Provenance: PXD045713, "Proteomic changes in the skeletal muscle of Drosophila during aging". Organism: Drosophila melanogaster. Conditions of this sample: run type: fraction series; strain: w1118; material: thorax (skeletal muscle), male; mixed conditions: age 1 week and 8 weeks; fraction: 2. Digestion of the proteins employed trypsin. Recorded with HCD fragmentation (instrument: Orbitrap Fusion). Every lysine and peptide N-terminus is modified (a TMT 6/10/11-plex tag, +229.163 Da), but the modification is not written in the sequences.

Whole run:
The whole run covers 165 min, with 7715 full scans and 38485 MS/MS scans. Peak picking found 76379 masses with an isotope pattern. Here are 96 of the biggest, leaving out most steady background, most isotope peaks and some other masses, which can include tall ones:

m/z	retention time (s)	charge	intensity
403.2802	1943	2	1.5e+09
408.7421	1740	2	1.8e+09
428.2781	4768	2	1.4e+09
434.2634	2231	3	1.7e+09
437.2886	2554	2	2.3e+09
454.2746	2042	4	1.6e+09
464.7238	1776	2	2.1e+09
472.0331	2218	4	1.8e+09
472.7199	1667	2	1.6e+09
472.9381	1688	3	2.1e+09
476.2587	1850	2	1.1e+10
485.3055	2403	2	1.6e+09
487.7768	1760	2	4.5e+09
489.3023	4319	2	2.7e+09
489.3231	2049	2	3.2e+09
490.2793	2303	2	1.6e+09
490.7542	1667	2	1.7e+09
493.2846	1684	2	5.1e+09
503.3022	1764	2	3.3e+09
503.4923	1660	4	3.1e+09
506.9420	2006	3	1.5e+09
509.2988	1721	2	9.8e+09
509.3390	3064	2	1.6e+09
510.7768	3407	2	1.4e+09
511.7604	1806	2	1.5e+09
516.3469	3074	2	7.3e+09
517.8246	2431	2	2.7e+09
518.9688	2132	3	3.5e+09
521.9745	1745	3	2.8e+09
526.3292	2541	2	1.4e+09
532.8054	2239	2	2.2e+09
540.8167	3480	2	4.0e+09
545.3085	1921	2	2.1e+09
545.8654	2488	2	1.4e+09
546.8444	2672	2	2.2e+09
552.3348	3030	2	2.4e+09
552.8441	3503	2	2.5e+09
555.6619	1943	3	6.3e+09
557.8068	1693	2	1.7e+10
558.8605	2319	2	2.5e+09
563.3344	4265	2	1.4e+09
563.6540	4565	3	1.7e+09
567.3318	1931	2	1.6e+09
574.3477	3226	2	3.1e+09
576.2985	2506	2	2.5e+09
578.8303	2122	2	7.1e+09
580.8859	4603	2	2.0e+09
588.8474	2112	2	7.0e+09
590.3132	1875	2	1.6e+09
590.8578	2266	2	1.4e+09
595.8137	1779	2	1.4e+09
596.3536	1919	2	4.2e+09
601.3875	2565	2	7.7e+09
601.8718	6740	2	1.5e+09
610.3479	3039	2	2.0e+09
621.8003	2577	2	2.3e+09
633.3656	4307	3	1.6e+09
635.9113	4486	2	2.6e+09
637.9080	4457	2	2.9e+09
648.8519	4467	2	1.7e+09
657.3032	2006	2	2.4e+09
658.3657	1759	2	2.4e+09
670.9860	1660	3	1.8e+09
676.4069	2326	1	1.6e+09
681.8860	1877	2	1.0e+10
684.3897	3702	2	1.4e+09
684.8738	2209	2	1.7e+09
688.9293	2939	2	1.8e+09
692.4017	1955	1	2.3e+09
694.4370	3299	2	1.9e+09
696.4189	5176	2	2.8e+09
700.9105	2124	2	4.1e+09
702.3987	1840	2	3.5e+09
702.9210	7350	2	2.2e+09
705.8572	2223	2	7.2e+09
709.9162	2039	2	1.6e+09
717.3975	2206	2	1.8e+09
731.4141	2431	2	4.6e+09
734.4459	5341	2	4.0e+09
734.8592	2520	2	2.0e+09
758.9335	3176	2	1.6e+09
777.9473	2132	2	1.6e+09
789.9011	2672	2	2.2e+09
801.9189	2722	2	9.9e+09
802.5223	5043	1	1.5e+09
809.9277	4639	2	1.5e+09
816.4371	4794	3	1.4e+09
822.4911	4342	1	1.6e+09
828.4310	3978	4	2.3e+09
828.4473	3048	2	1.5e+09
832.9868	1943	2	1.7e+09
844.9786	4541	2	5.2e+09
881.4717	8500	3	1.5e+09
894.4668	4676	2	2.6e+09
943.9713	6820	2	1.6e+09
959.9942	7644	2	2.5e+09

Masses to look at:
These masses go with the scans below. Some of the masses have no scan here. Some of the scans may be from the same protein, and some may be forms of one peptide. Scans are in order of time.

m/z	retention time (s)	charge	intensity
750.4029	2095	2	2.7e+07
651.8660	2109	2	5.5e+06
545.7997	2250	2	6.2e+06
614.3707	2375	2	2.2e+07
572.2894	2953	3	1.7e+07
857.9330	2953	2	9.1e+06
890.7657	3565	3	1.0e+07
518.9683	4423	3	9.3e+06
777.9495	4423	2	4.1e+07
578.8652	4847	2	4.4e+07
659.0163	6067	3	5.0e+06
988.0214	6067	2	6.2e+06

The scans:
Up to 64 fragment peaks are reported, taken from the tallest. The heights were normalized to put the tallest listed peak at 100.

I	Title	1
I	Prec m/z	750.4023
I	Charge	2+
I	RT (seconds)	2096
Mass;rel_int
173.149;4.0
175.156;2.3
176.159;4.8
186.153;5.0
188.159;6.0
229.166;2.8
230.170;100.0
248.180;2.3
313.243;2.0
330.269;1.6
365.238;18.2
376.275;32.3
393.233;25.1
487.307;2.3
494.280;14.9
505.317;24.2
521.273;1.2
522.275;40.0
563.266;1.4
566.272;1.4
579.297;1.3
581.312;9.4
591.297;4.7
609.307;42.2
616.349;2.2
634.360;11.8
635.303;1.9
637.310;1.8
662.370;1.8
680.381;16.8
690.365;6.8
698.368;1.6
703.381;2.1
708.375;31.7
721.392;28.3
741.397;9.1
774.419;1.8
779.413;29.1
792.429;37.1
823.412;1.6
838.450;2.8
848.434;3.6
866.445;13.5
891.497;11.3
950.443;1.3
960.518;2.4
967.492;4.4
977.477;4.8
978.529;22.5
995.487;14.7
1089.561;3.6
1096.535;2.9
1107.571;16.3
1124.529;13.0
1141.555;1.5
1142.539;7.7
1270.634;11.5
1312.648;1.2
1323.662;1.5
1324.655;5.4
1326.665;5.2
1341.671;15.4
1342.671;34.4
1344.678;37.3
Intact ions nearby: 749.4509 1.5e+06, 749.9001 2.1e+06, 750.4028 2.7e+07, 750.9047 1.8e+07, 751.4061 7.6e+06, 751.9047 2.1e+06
Suggested sequence: YESVASEEK
Reliability: 0.99
Other contenders: n/a
Source protein: Kin of rumpel, isoform D (kumpel, Q9VBK1)
Annotation: y1 376.275 | y2 505.317 | y3 634.360 | y4 721.392 | y5 792.429 | y6 891.497 | y7 978.529 | y8 1107.571 | b1 393.233 | b2 522.275 | b3 609.307 | b4 708.375 | b5 779.413 | b6 866.445 | b7 995.487 | b8 1124.529 | y2-H2O 487.307 | y3-H2O 616.349 | y4-H2O 703.381 | y5-H2O 774.419 | y7-H2O 960.518 | y8-H2O 1089.561 | b3-H2O 591.297 | b4-H2O 690.365 | b6-H2O 848.434 | b7-H2O 977.477 | a1 365.238 | a2 494.280 | a3 581.312 | a4 680.381 | a6 838.450 | a7 967.492 | a8 1096.535 | p-H2O(2+) 741.397 | intact tag 230.170

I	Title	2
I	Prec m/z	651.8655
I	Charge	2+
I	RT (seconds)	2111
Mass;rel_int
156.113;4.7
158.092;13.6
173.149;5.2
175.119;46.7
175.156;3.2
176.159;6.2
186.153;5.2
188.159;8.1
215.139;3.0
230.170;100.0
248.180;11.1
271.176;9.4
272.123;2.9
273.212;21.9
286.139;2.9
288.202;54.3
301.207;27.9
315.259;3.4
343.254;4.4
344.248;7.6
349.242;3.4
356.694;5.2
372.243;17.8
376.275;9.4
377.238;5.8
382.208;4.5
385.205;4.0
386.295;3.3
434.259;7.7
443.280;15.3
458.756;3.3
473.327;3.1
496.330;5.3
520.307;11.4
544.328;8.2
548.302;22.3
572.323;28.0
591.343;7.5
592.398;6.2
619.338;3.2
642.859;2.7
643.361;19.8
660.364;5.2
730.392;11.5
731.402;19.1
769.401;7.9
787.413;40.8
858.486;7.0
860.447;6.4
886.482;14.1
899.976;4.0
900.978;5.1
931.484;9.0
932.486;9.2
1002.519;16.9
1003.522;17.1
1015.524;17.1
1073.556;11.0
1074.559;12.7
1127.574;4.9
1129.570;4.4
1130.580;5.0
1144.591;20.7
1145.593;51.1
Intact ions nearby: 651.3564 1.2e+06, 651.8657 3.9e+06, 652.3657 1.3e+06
Suggested sequence: AAAEASGVELR
Reliability: 0.99
Other contenders: n/a
Source protein: Sterile20-like kinase, isoform B (Slik, Q9W179)
Annotation: y1 175.119 | y2 288.202 | y6 660.364 | y7 731.402 | y8 860.447 | y9 931.484 | y10 1002.519 | b1 301.207 | b2 372.243 | b3 443.280 | b4 572.323 | b5 643.361 | b6 730.392 | b7 787.413 | b8 886.482 | b9 1015.524 | y1-NH3 158.092 | y2-NH3 271.176 | b7-H2O 769.401 | a1 273.212 | a2 344.248 | a4 544.328 | a8 858.486 | p-H2O(2+) 642.859 | internal AAE 272.123 | internal GVE 286.139 | intact tag 230.170 | y9+i 932.486 | y10+i 1003.522

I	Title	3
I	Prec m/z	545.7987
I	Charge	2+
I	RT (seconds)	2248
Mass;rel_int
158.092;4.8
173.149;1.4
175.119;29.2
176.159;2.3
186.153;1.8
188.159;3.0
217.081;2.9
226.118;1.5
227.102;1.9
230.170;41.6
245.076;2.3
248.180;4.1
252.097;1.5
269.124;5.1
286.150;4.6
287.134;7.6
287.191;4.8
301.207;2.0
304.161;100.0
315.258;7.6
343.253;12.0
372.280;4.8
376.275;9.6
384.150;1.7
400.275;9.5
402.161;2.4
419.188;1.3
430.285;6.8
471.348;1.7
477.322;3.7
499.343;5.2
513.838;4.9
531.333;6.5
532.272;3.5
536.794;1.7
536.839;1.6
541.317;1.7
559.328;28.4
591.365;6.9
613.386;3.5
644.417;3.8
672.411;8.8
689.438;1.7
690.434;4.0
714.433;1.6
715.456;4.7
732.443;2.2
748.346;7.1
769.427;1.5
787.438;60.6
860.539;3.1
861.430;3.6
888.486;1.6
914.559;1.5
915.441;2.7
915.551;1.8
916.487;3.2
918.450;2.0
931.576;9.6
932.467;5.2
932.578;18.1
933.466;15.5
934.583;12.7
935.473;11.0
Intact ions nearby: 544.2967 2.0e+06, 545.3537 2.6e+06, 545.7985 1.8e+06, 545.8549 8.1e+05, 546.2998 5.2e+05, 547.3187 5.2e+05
Suggested sequence: LSEIDER
Reliability: 0.65
Other contenders: LSELDER (0.35)
Source protein: Sterile20-like kinase, isoform B (Slik, Q9W179)
Annotation (top candidate): y1 175.119 | y2 304.161 | y3 419.188 | y4 532.272 | y6 748.346 | b1 343.253 | b2 430.285 | b3 559.328 | b4 672.411 | b5 787.438 | b6 916.487 | y1-NH3 158.092 | y2-H2O 286.150 | y2-NH3 287.134 | y3-NH3 402.161 | b3-H2O 541.317 | b5-H2O 769.427 | a1 315.258 | a3 531.333 | a4 644.417 | a6 888.486 | p-H2O(2+) 536.794 | internal SE 217.081 | internal DE 245.076 | intact tag 230.170

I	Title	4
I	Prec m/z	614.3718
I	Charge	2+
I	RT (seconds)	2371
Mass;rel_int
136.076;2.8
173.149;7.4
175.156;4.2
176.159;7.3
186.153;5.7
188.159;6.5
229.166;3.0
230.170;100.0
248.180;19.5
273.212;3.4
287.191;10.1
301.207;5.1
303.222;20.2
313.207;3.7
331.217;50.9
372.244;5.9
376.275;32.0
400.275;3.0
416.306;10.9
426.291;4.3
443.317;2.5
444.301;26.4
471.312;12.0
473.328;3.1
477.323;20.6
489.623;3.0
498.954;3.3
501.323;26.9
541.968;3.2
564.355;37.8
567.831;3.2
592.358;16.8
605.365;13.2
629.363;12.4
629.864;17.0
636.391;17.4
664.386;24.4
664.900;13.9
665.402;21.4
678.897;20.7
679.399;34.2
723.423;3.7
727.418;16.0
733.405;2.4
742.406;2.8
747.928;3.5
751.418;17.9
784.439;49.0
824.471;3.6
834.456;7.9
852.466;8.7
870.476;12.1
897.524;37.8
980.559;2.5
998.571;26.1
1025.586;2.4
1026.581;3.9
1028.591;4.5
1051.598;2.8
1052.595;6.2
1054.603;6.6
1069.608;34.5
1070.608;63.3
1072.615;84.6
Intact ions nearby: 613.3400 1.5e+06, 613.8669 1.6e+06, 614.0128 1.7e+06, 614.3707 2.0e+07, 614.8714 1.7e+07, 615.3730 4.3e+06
Suggested sequence: TLGYSTK
Reliability: 0.99
Other contenders: n/a
Source protein: GH05406p (mRpS30, Q9VXP3)
Annotation: y1 376.275 | y2 477.323 | y3 564.355 | y4 727.418 | y5 784.439 | y6 897.524 | b1 331.217 | b2 444.301 | b3 501.323 | b4 664.386 | b5 751.418 | b6 852.466 | b2-H2O 426.291 | b5-H2O 733.405 | b6-H2O 834.456 | a1 303.222 | a2 416.306 | a3 473.328 | a4 636.391 | a5 723.423 | a6 824.471 | p-H2O(2+) 605.365 | imm(Y) 136.076 | intact tag 230.170

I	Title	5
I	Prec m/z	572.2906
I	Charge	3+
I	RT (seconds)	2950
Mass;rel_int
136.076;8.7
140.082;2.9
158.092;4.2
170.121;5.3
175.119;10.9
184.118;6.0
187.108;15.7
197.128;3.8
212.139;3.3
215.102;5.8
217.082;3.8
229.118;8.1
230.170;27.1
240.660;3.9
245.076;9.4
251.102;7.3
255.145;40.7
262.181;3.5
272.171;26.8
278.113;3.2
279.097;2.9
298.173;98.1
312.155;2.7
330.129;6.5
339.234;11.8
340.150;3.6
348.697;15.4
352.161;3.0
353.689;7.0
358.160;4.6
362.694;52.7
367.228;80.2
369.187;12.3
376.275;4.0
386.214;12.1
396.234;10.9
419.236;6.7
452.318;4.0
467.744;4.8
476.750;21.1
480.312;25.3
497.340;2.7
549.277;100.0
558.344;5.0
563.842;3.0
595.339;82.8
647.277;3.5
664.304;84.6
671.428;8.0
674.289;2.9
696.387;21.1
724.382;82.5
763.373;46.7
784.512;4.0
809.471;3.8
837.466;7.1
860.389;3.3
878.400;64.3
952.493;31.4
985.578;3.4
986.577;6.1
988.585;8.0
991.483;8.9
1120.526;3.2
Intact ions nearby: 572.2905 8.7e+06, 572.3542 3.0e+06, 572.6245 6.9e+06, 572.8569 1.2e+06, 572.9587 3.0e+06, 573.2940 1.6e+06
Suggested sequence: HLDELDVDYNPR
Reliability: 0.99
Other contenders: n/a
Source protein: GH05406p (mRpS30, Q9VXP3)
Annotation: y1 175.119 | y2 272.171 | y3 386.214 | y4 549.277 | y5 664.304 | y6 763.373 | y7 878.400 | y8 991.483 | y9 1120.526 | b1 367.228 | b1(2+) 184.118 | b2 480.312 | b2(2+) 240.660 | b3 595.339 | b3(2+) 298.173 | b4 724.382 | b4(2+) 362.694 | b5 837.466 | b5(2+) 419.236 | b6 952.493 | b6(2+) 476.750 | y1-NH3 158.092 | y2-NH3 255.145 | y3-NH3 369.187 | y5-NH3 647.277 | y7-H2O 860.389 | b4-H2O(2+) 353.689 | b6-H2O(2+) 467.744 | a1 339.234 | a2 452.318 | a4 696.387 | a5 809.471 | internal DV-CO 187.108 | internal DV 215.102 | internal DE-CO 217.082 | internal LD 229.118 | internal DE 245.076 | internal DY-CO 251.102 | internal YN 278.113 | internal DY 279.097 | internal DVD 330.129 | internal LDE-H2O 340.150 | internal LDE 358.160 | imm(Y) 136.076 | intact tag 230.170

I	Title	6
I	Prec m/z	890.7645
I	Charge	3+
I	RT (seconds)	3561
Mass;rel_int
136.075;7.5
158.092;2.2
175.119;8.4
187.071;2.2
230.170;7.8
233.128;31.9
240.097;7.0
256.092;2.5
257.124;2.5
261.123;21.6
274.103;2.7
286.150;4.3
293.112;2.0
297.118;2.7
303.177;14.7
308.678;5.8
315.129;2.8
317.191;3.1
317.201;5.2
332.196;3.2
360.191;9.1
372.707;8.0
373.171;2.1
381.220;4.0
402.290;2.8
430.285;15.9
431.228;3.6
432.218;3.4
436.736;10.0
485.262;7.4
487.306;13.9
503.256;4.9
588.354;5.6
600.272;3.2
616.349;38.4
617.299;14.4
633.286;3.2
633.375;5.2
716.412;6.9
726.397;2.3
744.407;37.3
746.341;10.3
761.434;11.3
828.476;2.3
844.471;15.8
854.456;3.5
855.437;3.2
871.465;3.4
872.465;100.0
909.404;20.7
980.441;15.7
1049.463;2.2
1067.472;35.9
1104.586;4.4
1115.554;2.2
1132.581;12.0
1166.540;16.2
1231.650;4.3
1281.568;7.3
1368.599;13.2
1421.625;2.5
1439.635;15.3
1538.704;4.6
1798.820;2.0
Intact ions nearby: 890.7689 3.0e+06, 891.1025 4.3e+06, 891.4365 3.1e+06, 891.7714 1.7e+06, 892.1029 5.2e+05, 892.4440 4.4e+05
Suggested sequence: SIGEQQPYVASDVSAYENAEQR
Reliability: 0.99
Other contenders: n/a
Source protein: GH05406p (mRpS30, Q9VXP3)
Annotation: y1 175.119 | y2 303.177 | y3 432.218 | y4 503.256 | y5 617.299 | y6 746.341 | y7 909.404 | y8 980.441 | y9 1067.472 | y10 1166.540 | y11 1281.568 | y12 1368.599 | y13 1439.635 | y14 1538.704 | y16 1798.820 | b1 317.201 | b2 430.285 | b3 487.306 | b4 616.349 | b5 744.407 | b6 872.465 | b8 1132.581 | b9 1231.650 | y1-NH3 158.092 | y2-NH3 286.150 | y5-NH3 600.272 | y9-H2O 1049.463 | y13-H2O 1421.625 | b5-H2O 726.397 | b6-H2O 854.456 | b6-NH3 855.437 | b8-NH3 1115.554 | a2 402.290 | a4 588.354 | a5 716.412 | a6 844.471 | a8 1104.586 | internal GE 187.071 | internal PY-CO 233.128 | internal ASD-H2O 256.092 | internal QQ 257.124 | internal PY 261.123 | internal ASD 274.103 | internal YE 293.112 | internal GEQ-H2O 297.118 | internal GEQ 315.129 | internal PYV 360.191 | internal VASD 373.171 | internal PYVA 431.228 | internal PYVASD 633.286 | imm(Y) 136.075 | intact tag 230.170

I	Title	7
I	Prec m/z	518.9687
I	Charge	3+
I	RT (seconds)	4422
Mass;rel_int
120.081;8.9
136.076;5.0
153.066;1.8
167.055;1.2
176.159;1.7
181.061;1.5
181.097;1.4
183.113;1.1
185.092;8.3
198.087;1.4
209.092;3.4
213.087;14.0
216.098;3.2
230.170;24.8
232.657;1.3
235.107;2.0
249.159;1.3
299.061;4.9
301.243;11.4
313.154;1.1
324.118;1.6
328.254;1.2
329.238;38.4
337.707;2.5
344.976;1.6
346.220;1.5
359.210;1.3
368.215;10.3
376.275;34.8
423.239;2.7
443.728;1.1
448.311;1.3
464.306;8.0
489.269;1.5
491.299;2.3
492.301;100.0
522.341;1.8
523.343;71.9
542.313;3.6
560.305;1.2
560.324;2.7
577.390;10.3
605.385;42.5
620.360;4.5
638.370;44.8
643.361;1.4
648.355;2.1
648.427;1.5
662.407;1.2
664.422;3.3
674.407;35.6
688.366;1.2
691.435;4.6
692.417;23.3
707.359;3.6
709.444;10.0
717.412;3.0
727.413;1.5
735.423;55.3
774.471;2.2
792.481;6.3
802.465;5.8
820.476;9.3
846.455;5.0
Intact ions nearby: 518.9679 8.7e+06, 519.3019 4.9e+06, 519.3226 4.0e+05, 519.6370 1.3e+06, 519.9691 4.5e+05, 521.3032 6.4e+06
Suggested sequence: VYISQPDFK
Reliability: 0.99
Other contenders: n/a
Source protein: Neprilysin-like 18 (Nepl18, Q9VAS2)
Annotation: y1 376.275 | y2 523.343 | y3 638.370 | y4 735.423 | y4(2+) 368.215 | b1 329.238 | b2 492.301 | b3 605.385 | b4 692.417 | b5 820.476 | y3-H2O 620.360 | y4-H2O 717.412 | y4-H2O(2+) 359.210 | y5-NH3 846.455 | y5-H2O(2+) 423.239 | b4-H2O 674.407 | b5-H2O 802.465 | a1 301.243 | a2 464.306 | a3 577.390 | a4 664.422 | a5 792.481 | internal PD-CO 185.092 | internal SQ-H2O 198.087 | internal PD 213.087 | internal SQ 216.098 | imm(F) 120.081 | imm(Y) 136.076 | intact tag 230.170
Another precursor seems to contribute: AMGAQAAYIYIR, 3+, precursor 519.62. Ions: b3 489.269 | b4 560.305 | b5 688.366 | y5 727.413

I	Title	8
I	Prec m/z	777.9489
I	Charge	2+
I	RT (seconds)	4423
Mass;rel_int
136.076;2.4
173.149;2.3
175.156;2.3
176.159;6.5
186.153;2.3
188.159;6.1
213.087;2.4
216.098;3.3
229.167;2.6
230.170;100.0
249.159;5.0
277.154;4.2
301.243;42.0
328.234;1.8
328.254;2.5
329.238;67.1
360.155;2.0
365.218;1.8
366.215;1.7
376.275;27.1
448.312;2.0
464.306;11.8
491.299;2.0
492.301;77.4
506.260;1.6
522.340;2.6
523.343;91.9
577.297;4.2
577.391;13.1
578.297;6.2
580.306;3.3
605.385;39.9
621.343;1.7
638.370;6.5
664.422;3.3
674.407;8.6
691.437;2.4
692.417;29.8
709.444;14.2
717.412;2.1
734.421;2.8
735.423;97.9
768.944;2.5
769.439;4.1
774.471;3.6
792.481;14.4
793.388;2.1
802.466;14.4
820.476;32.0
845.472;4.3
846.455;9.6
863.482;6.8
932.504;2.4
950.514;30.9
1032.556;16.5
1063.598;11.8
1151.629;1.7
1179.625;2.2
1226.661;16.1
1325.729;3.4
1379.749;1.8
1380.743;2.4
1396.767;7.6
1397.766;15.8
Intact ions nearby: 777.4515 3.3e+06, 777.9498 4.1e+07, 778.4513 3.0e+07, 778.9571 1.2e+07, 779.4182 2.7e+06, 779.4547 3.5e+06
Same neutral mass as scan 7, at another charge and at about the same time. The peaks in common include scan 7's b2, b3, b4, b5, y1, y2, y3 and y4.
Suggested sequence: VYISQPDFK
Reliability: 0.99
Other contenders: n/a
Source protein: Neprilysin-like 18 (Nepl18, Q9VAS2)
Annotation: y1 376.275 | y2 523.343 | y3 638.370 | y4 735.423 | y5 863.482 | y6 950.514 | y7 1063.598 | y8 1226.661 | b1 329.238 | b2 492.301 | b3 605.385 | b4 692.417 | b5 820.476 | b7 1032.556 | b8 1179.625 | y3-NH3 621.343 | y4-H2O 717.412 | y5-H2O 845.472 | y5-NH3 846.455 | y6-H2O 932.504 | b4-H2O 674.407 | b5-H2O 802.466 | a1 301.243 | a2 464.306 | a3 577.391 | a4 664.422 | a5 792.481 | a8 1151.629 | p-H2O(2+) 768.944 | p-NH3(2+) 769.439 | internal PD 213.087 | internal SQ 216.098 | internal YI-CO 249.159 | internal YI 277.154 | internal PDF 360.155 | imm(Y) 136.076 | intact tag 230.170

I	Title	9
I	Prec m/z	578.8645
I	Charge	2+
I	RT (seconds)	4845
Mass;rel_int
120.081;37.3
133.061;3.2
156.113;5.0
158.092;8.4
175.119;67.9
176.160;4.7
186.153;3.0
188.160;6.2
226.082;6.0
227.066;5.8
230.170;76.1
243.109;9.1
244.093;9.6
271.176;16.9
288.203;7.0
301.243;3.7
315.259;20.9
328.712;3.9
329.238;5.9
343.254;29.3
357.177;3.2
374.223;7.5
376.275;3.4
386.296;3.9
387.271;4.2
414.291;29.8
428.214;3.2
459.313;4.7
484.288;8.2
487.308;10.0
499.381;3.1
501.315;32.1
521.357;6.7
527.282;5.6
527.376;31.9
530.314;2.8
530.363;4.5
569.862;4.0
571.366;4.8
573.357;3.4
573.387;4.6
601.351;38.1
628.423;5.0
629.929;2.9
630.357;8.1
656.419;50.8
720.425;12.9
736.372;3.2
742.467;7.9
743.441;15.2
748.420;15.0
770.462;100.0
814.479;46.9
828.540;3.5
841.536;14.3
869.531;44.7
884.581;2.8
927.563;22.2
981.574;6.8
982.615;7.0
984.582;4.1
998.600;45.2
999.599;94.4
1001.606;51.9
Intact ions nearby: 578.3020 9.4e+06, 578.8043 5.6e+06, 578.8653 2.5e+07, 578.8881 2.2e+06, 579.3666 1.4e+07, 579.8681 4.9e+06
Suggested sequence: LALENVIR
Reliability: 0.99
Other contenders: n/a
Source protein: Neprilysin-like 18 (Nepl18, Q9VAS2)
Annotation: y1 175.119 | y2 288.203 | y3 387.271 | y4 501.315 | y5 630.357 | y6 743.441 | y7 814.479 | b1 343.254 | b2 414.291 | b3 527.376 | b4 656.419 | b5 770.462 | b6 869.531 | b7 982.615 | y1-NH3 158.092 | y2-NH3 271.176 | y4-NH3 484.288 | a1 315.259 | a2 386.296 | a3 499.381 | a4 628.423 | a5 742.467 | a6 841.536 | p-H2O(2+) 569.862 | internal EN-H2O 226.082 | internal EN 244.093 | internal LEN 357.177 | internal ALEN 428.214 | intact tag 230.170

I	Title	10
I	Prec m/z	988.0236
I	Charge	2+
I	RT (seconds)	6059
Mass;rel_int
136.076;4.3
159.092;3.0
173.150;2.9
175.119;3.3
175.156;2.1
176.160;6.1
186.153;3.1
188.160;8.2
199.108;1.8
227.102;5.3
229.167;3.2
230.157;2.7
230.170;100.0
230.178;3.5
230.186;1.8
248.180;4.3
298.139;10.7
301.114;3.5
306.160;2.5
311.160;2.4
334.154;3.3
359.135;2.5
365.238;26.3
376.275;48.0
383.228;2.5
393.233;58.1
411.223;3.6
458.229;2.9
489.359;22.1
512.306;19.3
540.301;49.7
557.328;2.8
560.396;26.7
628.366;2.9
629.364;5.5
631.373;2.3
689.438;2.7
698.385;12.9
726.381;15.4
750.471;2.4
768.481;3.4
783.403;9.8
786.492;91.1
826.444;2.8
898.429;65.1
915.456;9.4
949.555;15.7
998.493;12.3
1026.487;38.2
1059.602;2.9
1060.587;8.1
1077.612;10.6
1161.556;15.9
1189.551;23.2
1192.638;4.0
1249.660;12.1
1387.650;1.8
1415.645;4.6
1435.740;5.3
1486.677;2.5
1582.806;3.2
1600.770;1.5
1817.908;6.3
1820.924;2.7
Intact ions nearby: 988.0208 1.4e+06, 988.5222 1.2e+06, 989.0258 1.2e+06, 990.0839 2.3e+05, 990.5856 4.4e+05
Suggested sequence: YFWGDQYPEALK
Reliability: 0.99
Other contenders: n/a
Source protein: Neprilysin-like 18 (Nepl18, Q9VAS2)
Annotation: y1 376.275 | y2 489.359 | y3 560.396 | y4 689.438 | y5 786.492 | y6 949.555 | y7 1077.612 | y8 1192.638 | y9 1249.660 | y10 1435.740 | y11 1582.806 | b1 393.233 | b2 540.301 | b3 726.381 | b4 783.403 | b5 898.429 | b6 1026.487 | b7 1189.551 | b9 1415.645 | b10 1486.677 | y5-H2O 768.481 | y7-H2O 1059.602 | y7-NH3 1060.587 | a1 365.238 | a2 512.306 | a3 698.385 | a6 998.493 | a7 1161.556 | a9 1387.650 | internal PE-CO 199.108 | internal PE 227.102 | internal PEA 298.139 | internal GDQ 301.114 | internal FW-CO 306.160 | internal FW 334.154 | internal WGD 359.135 | internal PEAL 411.223 | imm(Y) 136.076 | imm(W) 159.092 | intact tag 230.170

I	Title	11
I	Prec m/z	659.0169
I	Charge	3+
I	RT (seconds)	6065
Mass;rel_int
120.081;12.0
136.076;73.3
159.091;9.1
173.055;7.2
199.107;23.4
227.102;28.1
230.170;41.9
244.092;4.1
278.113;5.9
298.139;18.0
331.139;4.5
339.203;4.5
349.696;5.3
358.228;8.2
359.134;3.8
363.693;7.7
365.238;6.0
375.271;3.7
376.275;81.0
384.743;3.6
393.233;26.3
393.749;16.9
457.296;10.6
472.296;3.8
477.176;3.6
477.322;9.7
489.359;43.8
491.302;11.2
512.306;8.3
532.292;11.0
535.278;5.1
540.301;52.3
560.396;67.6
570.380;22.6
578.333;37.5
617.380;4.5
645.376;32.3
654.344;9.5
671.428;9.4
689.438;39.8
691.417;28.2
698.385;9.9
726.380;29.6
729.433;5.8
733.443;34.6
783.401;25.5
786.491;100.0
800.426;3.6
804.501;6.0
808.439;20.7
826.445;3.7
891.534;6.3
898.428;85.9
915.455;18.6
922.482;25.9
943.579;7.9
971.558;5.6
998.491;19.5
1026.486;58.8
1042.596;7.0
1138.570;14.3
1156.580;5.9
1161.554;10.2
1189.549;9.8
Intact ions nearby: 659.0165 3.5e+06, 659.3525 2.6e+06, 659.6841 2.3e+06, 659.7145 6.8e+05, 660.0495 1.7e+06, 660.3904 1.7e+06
Same neutral mass as scan 10, in a different charge state and at about the same time. Recurring here: scan 10's b5, b6, b7, y1, y2, y3, y4 and y5.
Suggested sequence: YFWGDQYPEALK
Reliability: 0.99
Other contenders: n/a
Source protein: Neprilysin-like 18 (Nepl18, Q9VAS2)
Annotation: y1 376.275 | y2 489.359 | y3 560.396 | y4 689.438 | y5 786.491 | y5(2+) 393.749 | b1 393.233 | b2 540.301 | b3 726.380 | b4 783.401 | b5 898.428 | b6 1026.486 | b7 1189.549 | y4-H2O 671.428 | y5-H2O(2+) 384.743 | a1 365.238 | a2 512.306 | a3 698.385 | a6 998.491 | a7 1161.554 | internal GD 173.055 | internal PE-CO 199.107 | internal PE 227.102 | internal DQ 244.092 | internal PEA 298.139 | internal WGD 359.134 | imm(F) 120.081 | imm(Y) 136.076 | imm(W) 159.091 | intact tag 230.170

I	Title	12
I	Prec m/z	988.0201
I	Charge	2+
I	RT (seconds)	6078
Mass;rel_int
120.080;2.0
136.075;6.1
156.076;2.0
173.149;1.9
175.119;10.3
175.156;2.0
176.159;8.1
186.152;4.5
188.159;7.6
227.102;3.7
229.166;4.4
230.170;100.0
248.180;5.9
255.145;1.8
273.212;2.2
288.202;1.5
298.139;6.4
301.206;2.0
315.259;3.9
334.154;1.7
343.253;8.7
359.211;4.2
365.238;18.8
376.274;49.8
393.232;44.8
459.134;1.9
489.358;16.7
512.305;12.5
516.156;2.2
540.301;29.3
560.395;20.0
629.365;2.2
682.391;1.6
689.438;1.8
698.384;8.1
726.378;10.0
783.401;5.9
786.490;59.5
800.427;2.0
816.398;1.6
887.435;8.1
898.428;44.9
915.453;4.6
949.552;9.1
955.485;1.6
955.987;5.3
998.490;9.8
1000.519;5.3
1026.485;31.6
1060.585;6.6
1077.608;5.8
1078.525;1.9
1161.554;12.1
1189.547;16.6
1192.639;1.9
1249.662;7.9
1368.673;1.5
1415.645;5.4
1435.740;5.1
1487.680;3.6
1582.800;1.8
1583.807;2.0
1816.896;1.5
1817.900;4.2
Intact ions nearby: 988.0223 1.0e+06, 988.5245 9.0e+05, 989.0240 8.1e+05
The same neutral mass as scan 11, at another charge and at about the same time. Recurring here: that scan's b5, b6, b7, y1, y2, y3, y4 and y5.
Suggested sequence: YFWGDQYPEALK
Reliability: 0.99
Other contenders: n/a
Source protein: Neprilysin-like 18 (Nepl18, Q9VAS2)
Annotation: y1 376.274 | y2 489.358 | y3 560.395 | y4 689.438 | y5 786.490 | y6 949.552 | y7 1077.608 | y8 1192.639 | y9 1249.662 | y10 1435.740 | y11 1582.800 | b1 393.232 | b2 540.301 | b3 726.378 | b4 783.401 | b5 898.428 | b6 1026.485 | b7 1189.547 | b9 1415.645 | y7-NH3 1060.585 | a1 365.238 | a2 512.305 | a3 698.384 | a6 998.490 | a7 1161.554 | internal PE 227.102 | internal PEA 298.139 | internal FW 334.154 | imm(F) 120.080 | imm(Y) 136.075 | intact tag 230.170 | y11+i 1583.807

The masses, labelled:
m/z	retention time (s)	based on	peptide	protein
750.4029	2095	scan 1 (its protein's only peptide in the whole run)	YESVASEEK	kumpel (rests on one peptide)
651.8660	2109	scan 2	AAAEASGVELR	Slik
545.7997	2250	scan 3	LSEIDER (I or L uncertain)	Slik
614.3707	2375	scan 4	TLGYSTK	mRpS30
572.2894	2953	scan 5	HLDELDVDYNPR	mRpS30
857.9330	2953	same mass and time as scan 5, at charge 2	HLDELDVDYNPR	mRpS30
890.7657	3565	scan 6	SIGEQQPYVASDVSAYENAEQR	mRpS30
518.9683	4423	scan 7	VYISQPDFK	Nepl18
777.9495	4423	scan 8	VYISQPDFK	Nepl18
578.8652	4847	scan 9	LALENVIR	Nepl18
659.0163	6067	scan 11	YFWGDQYPEALK	Nepl18
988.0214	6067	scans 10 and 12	YFWGDQYPEALK	Nepl18

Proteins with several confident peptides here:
- Scans 2 and 3: 2 peptides of Sterile20-like kinase, isoform B (Slik, Q9W179). These scans cover residues 1270-1276 and 1492-1502 of its 1703 residues.
- Scans 4, 5 and 6: 3 peptides of GH05406p (mRpS30, Q9VXP3). These scans cover residues 195-206, 287-293 and 450-471 of its 557 residues.
- Scans 7, 8, 9, 10, 11 and 12: 3 peptides of Neprilysin-like 18 (Nepl18, Q9VAS2). These scans cover residues 136-143, 196-204 and 494-505 of its 682 residues.